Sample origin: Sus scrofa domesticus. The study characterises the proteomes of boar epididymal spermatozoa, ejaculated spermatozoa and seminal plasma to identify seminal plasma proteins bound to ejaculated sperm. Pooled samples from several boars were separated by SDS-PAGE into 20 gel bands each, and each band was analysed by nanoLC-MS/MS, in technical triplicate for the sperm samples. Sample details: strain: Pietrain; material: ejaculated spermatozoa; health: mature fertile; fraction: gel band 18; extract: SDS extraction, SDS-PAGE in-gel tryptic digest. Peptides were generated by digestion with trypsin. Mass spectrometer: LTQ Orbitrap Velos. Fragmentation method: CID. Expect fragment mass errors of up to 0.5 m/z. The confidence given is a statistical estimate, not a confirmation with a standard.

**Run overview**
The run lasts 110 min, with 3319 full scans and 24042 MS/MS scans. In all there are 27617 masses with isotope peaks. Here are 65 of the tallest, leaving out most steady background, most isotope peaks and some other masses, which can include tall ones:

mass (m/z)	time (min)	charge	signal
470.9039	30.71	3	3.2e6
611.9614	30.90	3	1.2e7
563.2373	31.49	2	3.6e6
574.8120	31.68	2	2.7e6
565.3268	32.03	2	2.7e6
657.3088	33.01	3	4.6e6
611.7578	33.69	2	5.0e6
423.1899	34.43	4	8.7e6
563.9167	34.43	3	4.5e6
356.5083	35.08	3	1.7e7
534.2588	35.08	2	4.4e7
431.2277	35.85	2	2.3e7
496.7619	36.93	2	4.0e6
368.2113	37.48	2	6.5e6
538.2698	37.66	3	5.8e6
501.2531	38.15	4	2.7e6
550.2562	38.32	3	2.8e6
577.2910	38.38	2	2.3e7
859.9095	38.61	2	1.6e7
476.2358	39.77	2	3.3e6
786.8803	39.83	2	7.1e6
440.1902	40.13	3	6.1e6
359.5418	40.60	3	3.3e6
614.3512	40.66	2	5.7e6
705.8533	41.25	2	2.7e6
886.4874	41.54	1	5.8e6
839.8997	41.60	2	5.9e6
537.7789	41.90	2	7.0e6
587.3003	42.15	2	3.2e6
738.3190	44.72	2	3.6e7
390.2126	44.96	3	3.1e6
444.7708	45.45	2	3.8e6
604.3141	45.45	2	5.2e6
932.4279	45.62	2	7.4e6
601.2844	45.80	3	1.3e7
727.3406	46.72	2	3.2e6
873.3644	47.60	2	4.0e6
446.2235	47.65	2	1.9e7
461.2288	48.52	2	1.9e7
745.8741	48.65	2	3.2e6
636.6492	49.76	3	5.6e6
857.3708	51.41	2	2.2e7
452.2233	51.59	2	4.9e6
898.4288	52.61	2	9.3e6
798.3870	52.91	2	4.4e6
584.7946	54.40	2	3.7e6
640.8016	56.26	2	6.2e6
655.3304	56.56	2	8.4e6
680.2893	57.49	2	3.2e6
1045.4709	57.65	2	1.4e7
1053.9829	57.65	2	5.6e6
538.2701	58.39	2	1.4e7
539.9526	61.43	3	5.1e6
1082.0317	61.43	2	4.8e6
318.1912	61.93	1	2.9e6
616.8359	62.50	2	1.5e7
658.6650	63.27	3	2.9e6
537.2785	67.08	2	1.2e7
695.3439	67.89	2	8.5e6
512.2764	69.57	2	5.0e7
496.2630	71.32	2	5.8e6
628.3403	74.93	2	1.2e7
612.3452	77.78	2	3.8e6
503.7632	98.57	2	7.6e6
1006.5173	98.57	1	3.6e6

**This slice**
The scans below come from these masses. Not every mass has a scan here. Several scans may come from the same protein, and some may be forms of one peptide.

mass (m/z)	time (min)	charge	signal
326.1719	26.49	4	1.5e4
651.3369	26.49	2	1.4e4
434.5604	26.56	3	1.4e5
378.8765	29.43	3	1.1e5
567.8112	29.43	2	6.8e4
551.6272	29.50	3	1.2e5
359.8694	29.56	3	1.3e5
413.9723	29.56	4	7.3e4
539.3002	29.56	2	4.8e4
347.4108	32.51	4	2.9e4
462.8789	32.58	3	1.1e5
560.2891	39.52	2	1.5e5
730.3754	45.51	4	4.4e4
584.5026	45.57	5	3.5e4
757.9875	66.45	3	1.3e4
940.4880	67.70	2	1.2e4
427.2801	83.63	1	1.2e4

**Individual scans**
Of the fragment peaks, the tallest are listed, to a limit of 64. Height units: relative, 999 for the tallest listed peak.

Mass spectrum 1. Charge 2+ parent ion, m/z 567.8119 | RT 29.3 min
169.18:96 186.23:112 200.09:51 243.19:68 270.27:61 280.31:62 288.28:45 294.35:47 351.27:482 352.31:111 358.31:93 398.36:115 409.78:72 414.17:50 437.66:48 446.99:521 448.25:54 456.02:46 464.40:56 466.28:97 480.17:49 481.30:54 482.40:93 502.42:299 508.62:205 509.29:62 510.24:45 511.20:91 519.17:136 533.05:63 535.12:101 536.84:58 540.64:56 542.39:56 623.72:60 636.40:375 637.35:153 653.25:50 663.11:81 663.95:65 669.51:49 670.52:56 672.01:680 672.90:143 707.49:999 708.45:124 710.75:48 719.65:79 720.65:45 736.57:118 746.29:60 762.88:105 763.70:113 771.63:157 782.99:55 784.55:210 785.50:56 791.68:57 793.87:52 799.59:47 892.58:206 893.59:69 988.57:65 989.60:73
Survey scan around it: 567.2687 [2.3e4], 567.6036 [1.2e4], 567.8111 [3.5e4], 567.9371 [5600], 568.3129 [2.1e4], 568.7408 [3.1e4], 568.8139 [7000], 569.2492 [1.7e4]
Candidate peptides:
* LEK[Carbamidomethyl]AGLDGFK - 90%
From: Sperm acrosome associated 5 (SPACA5, D5K891)
Matched peaks: 243.19 is b2, 294.35 is y2, 351.27 is y3, 352.31 is y3 M+1, 446.99 is y8^2+, 448.25 is y4-H2O, 466.28 is y4, 481.30 is b4-H2O, 482.40 is b4-NH3, 502.42 is y9-H2O^2+, 636.40 is y6, 637.35 is y6 M+1, 669.51 is b6, 707.49 is y7, 708.45 is y7 M+1, 784.55 is b7, 785.50 is b7 M+1, 892.58 is y8, 893.59 is y8 M+1, 988.57 is b9

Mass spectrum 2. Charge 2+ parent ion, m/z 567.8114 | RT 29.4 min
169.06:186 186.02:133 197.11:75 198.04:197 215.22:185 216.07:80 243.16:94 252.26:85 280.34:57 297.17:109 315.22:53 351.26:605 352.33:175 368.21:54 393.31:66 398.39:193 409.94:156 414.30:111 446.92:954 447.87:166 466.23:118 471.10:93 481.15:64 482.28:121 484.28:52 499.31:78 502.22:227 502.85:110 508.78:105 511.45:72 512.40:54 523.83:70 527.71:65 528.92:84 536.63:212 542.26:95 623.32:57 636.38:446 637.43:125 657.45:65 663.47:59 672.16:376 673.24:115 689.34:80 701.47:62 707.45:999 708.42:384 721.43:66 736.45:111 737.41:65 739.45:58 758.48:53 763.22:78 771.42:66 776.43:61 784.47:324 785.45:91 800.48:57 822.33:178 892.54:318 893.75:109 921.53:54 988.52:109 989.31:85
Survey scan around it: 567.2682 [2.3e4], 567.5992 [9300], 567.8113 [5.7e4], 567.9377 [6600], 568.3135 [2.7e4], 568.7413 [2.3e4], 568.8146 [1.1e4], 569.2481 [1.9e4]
The same precursor as scan 1 and at about the same time. Shared peaks include that scan's b7, b9, y3, y4, y6, y7, y8 and y8^2+.
Candidate peptides:
* LEK[Carbamidomethyl]AGLDGFK - 90%
From: Sperm acrosome associated 5 (SPACA5, D5K891)
Matched peaks: 215.22 is a2, 243.16 is b2, 351.26 is y3, 352.33 is y3 M+1, 446.92 is y8^2+, 466.23 is y4, 482.28 is b4-NH3, 499.31 is b4, 511.45 is y9^2+, 636.38 is y6, 637.43 is y6 M+1, 689.34 is y7-H2O, 707.45 is y7, 708.42 is y7 M+1, 784.47 is b7, 785.45 is b7 M+1, 892.54 is y8, 988.52 is b9

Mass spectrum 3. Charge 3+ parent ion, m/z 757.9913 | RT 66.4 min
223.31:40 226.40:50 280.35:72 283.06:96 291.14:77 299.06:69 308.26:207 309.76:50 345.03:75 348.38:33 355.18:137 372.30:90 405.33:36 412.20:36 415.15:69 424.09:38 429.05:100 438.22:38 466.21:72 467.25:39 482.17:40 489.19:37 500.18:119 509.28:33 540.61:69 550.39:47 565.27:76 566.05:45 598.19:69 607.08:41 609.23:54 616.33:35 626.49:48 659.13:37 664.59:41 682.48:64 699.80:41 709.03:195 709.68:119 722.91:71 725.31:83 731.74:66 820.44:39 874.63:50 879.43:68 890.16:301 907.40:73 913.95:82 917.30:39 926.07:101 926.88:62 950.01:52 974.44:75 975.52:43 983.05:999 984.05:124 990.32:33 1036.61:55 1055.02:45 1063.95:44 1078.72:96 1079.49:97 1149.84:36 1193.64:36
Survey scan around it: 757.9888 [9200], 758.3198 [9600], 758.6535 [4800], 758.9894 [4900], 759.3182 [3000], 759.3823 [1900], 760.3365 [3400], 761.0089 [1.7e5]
Candidate peptides:
* FC[Carbamidomethyl]N[Deamidated]AC[Carbamidomethyl]DFYDGFTC[Carbamidomethyl]LKPQK - 40%
From: Uncharacterized protein (A0A8D1DL90), if the peptide is right
Matched peaks: 308.26 is b2, 372.30 is y3, 699.80 is b11^2+, 709.03 is y17^3+, 874.63 is y7, 890.16 is y14^2+, 983.05 is y16^2+, 1078.72 is y9, 1079.49 is b8, 1193.64 is y10

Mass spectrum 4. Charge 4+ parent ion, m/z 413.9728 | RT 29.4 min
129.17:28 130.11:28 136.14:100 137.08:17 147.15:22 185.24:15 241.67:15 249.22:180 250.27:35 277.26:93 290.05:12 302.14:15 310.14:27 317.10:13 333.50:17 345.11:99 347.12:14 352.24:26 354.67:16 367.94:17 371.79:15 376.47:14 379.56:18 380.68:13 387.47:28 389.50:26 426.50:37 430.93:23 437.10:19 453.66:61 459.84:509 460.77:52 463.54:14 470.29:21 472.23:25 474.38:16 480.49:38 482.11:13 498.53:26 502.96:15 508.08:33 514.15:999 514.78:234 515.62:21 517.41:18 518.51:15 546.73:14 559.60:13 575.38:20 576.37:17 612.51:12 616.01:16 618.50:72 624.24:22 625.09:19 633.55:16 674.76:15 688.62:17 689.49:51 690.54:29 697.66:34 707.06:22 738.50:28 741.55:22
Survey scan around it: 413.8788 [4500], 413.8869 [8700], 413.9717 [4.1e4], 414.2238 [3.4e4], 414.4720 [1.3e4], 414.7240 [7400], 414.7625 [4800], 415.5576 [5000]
Candidate peptides:
* IYERC[Carbamidomethyl]ELATKLEK - 99%
From: Sperm acrosome associated 5 (SPACA5, D5K891)
Matched peaks: 129.17 is y1-H2O, 136.14 is imm(Y), 147.15 is y1, 249.22 is a2, 277.26 is b2, 345.11 is y6^2+, 389.50 is y3, 426.50 is b6^2+, 459.84 is y11^3+, 514.15 is y12^3+, 618.50 is y5

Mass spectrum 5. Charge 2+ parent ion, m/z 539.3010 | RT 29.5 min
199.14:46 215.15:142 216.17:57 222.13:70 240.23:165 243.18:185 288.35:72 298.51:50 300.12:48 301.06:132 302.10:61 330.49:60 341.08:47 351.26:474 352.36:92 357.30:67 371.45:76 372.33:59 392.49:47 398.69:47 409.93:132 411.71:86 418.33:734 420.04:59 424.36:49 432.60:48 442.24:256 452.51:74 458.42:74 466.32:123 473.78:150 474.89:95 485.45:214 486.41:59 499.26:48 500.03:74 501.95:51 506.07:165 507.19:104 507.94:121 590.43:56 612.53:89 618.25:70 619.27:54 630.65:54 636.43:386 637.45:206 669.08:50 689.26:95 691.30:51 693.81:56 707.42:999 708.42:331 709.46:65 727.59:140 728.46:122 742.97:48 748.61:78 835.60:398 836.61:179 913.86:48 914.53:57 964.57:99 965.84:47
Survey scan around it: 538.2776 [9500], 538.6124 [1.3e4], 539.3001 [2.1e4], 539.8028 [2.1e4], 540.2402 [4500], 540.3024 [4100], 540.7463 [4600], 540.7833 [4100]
Relative to scan 2, this peptide measures about 57.02 Da lighter. Shared peaks include scan 2's b2, y3, y4, y6 and y7. Shifted by that mass, divided by the ion's charge: scan 2's b4 to 442.24, b7 to 727.59, y8 to 835.60, y8^2+ to 418.33.
Candidate peptides:
* LEKAGLDGFK - 99%
From: Sperm acrosome associated 5 (SPACA5, D5K891)
Matched peaks: 215.15 is a2, 243.18 is b2, 351.26 is y3, 352.36 is y3 M+1, 418.33 is y8^2+, 424.36 is b4-H2O, 442.24 is b4, 466.32 is y4, 473.78 is y9-H2O^2+, 499.26 is b5, 612.53 is b6, 636.43 is y6, 637.45 is y6 M+1, 707.42 is y7, 708.42 is y7 M+1, 727.59 is b7, 835.60 is y8, 836.61 is y8 M+1, 914.53 is b9-NH3, 964.57 is y9

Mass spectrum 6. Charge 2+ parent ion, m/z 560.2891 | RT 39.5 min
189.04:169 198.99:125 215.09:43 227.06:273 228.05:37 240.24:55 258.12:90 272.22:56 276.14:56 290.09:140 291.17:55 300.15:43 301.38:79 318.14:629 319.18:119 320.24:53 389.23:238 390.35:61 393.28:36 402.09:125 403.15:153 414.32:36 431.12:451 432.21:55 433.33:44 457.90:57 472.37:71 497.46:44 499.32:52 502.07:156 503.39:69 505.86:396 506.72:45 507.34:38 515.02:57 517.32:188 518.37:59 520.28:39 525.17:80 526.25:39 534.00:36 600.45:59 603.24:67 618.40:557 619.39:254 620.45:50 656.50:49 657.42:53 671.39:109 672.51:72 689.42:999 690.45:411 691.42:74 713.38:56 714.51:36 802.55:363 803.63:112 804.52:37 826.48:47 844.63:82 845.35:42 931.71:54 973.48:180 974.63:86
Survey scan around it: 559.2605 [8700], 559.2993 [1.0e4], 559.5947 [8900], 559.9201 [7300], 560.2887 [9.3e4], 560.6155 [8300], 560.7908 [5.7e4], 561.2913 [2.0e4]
Candidate peptides:
* [Formyl]-C[Carbamidomethyl]ELATKLEK - 90%
From: Sperm acrosome associated 5 (SPACA5, D5K891)
Matched peaks: 189.04 is b1, 258.12 is y2-H2O, 276.14 is y2, 290.09 is a2, 300.15 is b2-H2O, 318.14 is b2, 389.23 is y3, 390.35 is y3 M+1, 402.09 is y7^2+, 403.15 is a3, 431.12 is b3, 432.21 is b3 M+1, 499.32 is y4-H2O, 502.07 is b4, 517.32 is y4, 518.37 is y4 M+1, 600.45 is y5-H2O, 603.24 is b5, 618.40 is y5, 619.39 is y5 M+1, 671.39 is y6-H2O, 689.42 is y6, 690.45 is y6 M+1, 713.38 is b6-H2O, 802.55 is y7, 803.63 is y7 M+1, 826.48 is b7-H2O, 973.48 is b8, 974.63 is b8 M+1

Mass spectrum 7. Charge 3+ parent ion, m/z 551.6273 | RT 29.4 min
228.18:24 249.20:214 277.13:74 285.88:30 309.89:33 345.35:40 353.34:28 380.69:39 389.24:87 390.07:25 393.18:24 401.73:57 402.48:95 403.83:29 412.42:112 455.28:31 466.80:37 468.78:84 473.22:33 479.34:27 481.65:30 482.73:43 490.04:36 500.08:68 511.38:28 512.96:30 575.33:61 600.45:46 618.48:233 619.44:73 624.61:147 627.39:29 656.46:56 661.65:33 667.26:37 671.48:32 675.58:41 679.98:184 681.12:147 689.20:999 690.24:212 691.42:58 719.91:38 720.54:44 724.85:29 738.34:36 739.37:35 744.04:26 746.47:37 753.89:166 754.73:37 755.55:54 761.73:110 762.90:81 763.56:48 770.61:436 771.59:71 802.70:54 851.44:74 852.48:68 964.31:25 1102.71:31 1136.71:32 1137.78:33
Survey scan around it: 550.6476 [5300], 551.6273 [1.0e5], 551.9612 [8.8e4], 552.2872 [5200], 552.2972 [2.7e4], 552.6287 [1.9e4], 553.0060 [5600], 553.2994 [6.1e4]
The same neutral mass as scan 4, in a different charge state and at about the same time. Shared peaks include scan 4's b2, y3, y5 and y6^2+.
Candidate peptides:
* IYERC[Carbamidomethyl]ELATKLEK - 99%
From: Sperm acrosome associated 5 (SPACA5, D5K891)
Matched peaks: 249.20 is a2, 277.13 is b2, 345.35 is y6^2+, 389.24 is y3, 390.07 is y3 M+1, 401.73 is y7^2+, 482.73 is b7^2+, 600.45 is y5-H2O, 618.48 is y5, 619.44 is y5 M+1, 624.61 is y10^2+, 679.98 is y11-H2O^2+, 689.20 is y11^2+ or b11^2+, 753.89 is b12^2+, 761.73 is y12-H2O^2+ or y12-NH3^2+, 770.61 is y12^2+, 851.44 is b6, 964.31 is b7, 1136.71 is b9

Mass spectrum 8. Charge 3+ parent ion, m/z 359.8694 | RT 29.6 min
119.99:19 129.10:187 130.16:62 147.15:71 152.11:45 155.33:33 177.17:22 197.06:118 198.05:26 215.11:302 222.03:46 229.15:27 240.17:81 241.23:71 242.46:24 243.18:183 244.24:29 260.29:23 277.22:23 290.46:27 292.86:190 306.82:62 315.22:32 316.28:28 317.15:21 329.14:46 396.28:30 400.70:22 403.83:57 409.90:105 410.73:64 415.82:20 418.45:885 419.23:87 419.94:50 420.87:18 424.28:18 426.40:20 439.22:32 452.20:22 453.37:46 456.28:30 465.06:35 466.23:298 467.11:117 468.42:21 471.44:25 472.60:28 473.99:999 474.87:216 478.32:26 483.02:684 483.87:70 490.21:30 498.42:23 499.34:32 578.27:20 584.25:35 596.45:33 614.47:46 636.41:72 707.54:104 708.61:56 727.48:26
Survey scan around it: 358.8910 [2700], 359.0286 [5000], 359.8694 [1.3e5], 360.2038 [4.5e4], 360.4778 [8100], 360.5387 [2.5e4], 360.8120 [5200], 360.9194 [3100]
The same neutral mass as scan 5, at another charge and at about the same time. The peaks in common include that scan's b2, b5, b7, y4, y6, y7 and y8^2+.
Candidate peptides:
* LEKAGLDGFK - 99%
From: Sperm acrosome associated 5 (SPACA5, D5K891)
Matched peaks: 129.10 is y1-H2O, 147.15 is y1, 215.11 is a2, 243.18 is b2, 277.22 is y2-NH3, 418.45 is y8^2+, 466.23 is y4, 467.11 is y4 M+1, 473.99 is y9-H2O^2+, 483.02 is y9^2+, 499.34 is b5, 636.41 is y6, 707.54 is y7, 708.61 is y7 M+1, 727.48 is b7

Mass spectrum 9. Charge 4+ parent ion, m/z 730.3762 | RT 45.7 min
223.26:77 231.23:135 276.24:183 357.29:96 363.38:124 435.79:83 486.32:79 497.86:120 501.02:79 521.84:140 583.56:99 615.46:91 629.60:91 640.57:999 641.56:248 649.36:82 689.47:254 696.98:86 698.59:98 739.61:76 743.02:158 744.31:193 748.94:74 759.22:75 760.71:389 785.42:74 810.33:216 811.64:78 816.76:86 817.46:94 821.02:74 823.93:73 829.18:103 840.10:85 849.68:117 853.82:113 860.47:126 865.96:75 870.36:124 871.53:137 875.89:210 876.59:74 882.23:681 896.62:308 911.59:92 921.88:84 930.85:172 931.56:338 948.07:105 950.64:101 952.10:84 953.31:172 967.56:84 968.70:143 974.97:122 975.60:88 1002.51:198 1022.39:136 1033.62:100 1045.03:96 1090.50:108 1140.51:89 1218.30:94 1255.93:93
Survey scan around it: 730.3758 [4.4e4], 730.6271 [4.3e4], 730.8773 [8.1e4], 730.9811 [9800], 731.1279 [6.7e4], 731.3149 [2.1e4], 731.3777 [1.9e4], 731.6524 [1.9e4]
Candidate peptides:
* KFPLC[Carbamidomethyl]DGSHIKHNEETGDNVGPLIIK - 99%
From: CDGSH iron-sulfur domain-containing protein 2 (A0A8D1FI88)
Matched peaks: 276.24 is b2, 521.84 is b9^2+, 583.56 is y5, 640.57 is y6, 641.56 is y6 M+1, 739.61 is y7, 759.22 is b13-H2O^2+, 760.71 is b20^3+, 849.68 is y23^3+ or b23^3+, 853.82 is y8, 882.23 is y24^3+ or y16^2+, 896.62 is b15^2+, 950.64 is y9-H2O, 968.70 is y9, 1033.62 is b18^2+, 1090.50 is b19^2+, 1140.51 is b20^2+, 1255.93 is y12

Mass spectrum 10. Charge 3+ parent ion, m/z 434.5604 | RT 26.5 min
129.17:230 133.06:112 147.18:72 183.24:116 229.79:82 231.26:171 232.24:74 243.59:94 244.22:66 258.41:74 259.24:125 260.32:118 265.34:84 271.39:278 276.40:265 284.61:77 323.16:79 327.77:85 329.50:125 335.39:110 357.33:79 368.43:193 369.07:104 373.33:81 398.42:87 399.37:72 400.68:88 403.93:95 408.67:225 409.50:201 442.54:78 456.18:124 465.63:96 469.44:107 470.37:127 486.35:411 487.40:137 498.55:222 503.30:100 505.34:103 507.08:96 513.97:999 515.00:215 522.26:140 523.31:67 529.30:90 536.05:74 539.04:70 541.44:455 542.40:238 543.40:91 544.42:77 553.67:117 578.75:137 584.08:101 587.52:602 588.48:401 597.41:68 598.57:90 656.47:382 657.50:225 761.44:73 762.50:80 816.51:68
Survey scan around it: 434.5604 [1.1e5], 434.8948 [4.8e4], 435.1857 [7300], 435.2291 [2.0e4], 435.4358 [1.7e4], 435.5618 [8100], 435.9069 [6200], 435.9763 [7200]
Candidate peptides:
* KFPLC[Carbamidomethyl]DGSHIK - 99%
From: CDGSH iron-sulfur domain-containing protein 2 (A0A8D1FI88)
Matched peaks: 129.17 is y1-H2O, 147.18 is y1, 259.24 is b2-NH3, 260.32 is y2, 271.39 is y5^2+, 276.40 is b2, 373.33 is b3, 465.63 is y8^2+, 486.35 is b4, 487.40 is b4 M+1, 513.97 is y9^2+, 541.44 is y5, 587.52 is y10^2+, 656.47 is y6, 761.44 is b6, 816.51 is y7

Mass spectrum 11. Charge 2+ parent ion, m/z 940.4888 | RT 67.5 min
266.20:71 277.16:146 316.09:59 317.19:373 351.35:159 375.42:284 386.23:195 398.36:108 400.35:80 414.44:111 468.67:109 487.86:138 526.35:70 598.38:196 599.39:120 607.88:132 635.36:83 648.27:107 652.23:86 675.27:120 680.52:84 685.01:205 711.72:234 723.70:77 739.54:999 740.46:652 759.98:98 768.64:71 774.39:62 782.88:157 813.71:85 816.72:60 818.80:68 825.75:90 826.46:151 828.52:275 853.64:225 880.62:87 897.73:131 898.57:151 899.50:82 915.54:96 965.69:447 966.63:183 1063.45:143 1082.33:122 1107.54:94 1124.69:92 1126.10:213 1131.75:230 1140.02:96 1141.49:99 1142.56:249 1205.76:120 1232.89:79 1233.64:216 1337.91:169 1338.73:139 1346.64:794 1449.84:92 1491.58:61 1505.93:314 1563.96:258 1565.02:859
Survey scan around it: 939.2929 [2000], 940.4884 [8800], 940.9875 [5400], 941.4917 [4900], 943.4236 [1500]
Candidate peptides:
* FARPAPVPEPGLLW[Dioxidation]PSN - 40%
From: Coiled-coil domain containing 179 (A0A8D0V774), if the peptide is right
Matched peaks: 317.19 is y3, 375.42 is b3, 526.35 is b5-NH3, 739.54 is b7, 818.80 is b8-H2O, 898.57 is y8-NH3, 899.50 is y8-NH3 M+1, 915.54 is y8, 965.69 is b9, 966.63 is b9 M+1, 1124.69 is y10-NH3, 1232.89 is b12, 1337.91 is y12, 1338.73 is y12 M+1, 1505.93 is y14, 1563.96 is b14

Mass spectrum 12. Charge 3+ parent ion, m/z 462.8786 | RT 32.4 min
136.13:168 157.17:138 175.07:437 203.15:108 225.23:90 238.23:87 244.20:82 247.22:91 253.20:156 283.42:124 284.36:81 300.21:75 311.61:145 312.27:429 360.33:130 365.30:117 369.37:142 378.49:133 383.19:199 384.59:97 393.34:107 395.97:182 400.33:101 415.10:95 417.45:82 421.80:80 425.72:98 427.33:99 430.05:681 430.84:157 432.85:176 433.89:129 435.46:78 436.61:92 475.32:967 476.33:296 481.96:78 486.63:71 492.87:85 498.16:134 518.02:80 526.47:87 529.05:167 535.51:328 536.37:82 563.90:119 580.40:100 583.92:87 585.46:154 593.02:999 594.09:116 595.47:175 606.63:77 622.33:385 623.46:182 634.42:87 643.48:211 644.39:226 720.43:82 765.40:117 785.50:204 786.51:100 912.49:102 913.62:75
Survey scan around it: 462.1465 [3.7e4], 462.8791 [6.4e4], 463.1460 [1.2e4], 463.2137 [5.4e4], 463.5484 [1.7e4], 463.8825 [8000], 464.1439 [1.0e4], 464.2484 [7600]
Candidate peptides:
* TTDHFYFYHR - 99%
From: Uncharacterized protein (A0A8D1DL90)
Matched peaks: 136.13 is imm(Y), 175.07 is y1, 203.15 is b2, 238.23 is y3^2+, 300.21 is b3-H2O, 312.27 is y2, 383.19 is b6^2+, 393.34 is y5^2+, 475.32 is y3, 476.33 is y3 M+1, 535.51 is y7^2+, 593.02 is y8^2+, 606.63 is b9^2+, 622.33 is y4, 623.46 is y4 M+1, 643.48 is y9^2+, 765.40 is b6, 785.50 is y5, 786.51 is y5 M+1, 912.49 is b7, 913.62 is b7 M+1

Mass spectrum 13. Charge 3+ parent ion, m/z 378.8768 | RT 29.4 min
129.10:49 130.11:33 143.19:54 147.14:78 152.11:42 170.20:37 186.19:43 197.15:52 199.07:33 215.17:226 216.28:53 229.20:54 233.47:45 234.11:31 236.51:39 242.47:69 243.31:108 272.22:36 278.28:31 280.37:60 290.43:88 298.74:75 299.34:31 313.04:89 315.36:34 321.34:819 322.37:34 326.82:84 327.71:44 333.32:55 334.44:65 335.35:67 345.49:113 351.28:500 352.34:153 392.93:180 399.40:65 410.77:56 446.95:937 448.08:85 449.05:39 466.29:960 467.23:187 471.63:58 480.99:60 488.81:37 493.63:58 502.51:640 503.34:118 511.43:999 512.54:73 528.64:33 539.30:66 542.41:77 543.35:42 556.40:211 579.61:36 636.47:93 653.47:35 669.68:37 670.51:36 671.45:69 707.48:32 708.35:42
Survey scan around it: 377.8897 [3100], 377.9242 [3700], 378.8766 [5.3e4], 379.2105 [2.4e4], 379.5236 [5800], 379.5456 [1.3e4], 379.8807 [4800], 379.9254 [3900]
Same neutral mass as scan 2, at another charge and at about the same time. Shared peaks include that scan's b2, y3, y4, y6, y7, y8^2+ and y9^2+.
Candidate peptides:
* LEK[Carbamidomethyl]AGLDGFK - 75%
From: Sperm acrosome associated 5 (SPACA5, D5K891), if the peptide is right
Matched peaks: 147.14 is y1, 215.17 is a2, 243.31 is b2, 290.43 is y5^2+, 345.49 is y7-H2O^2+, 351.28 is y3, 352.34 is y3 M+1, 392.93 is b7^2+, 446.95 is y8^2+, 466.29 is y4, 467.23 is y4 M+1, 502.51 is y9-H2O^2+, 511.43 is y9^2+, 556.40 is b5, 636.47 is y6, 707.48 is y7

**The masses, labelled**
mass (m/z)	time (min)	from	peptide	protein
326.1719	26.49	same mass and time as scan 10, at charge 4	KFPLC[Carbamidomethyl]DGSHIK	CDGSH iron-sulfur domain-containing protein 2 (A0A8D1FI88)
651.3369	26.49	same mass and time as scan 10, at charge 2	KFPLC[Carbamidomethyl]DGSHIK	CDGSH iron-sulfur domain-containing protein 2 (A0A8D1FI88)
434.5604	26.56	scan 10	KFPLC[Carbamidomethyl]DGSHIK	CDGSH iron-sulfur domain-containing protein 2 (A0A8D1FI88)
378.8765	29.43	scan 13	LEK[Carbamidomethyl]AGLDGFK (uncertain)	SPACA5, if the peptide is right
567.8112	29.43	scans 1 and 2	LEK[Carbamidomethyl]AGLDGFK	SPACA5
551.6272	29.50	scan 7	IYERC[Carbamidomethyl]ELATKLEK	SPACA5
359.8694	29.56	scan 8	LEKAGLDGFK	SPACA5
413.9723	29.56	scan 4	IYERC[Carbamidomethyl]ELATKLEK	SPACA5
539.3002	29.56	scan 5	LEKAGLDGFK	SPACA5
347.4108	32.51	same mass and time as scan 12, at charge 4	TTDHFYFYHR	Uncharacterized protein (A0A8D1DL90)
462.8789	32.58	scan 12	TTDHFYFYHR	Uncharacterized protein (A0A8D1DL90)
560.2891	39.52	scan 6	[Formyl]-C[Carbamidomethyl]ELATKLEK	SPACA5
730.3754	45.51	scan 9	KFPLC[Carbamidomethyl]DGSHIKHNEETGDNVGPLIIK	CDGSH iron-sulfur domain-containing protein 2 (A0A8D1FI88)
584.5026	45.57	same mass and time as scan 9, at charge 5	KFPLC[Carbamidomethyl]DGSHIKHNEETGDNVGPLIIK	CDGSH iron-sulfur domain-containing protein 2 (A0A8D1FI88)
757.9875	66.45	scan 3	FC[Carbamidomethyl]N[Deamidated]AC[Carbamidomethyl]DFYDGFTC[Carbamidomethyl]LKPQK (only a guess)	Uncharacterized protein (A0A8D1DL90), if the peptide is right
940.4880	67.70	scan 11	FARPAPVPEPGLLW[Dioxidation]PSN (only a guess)	Coiled-coil domain containing 179 (A0A8D0V774), if the peptide is right
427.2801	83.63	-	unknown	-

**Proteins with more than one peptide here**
- Scans 1, 2, 4, 5, 6, 7 and 8: 3 peptides of Sperm acrosome associated 5 (SPACA5, D5K891). These scans cover residues 23-42 of its 160 residues. Scan 13 may belong here too.
- Scans 9 and 10: 2 peptides of CDGSH iron-sulfur domain-containing protein 2 (A0A8D1FI88). These scans cover residues 106-131 of its 135 residues.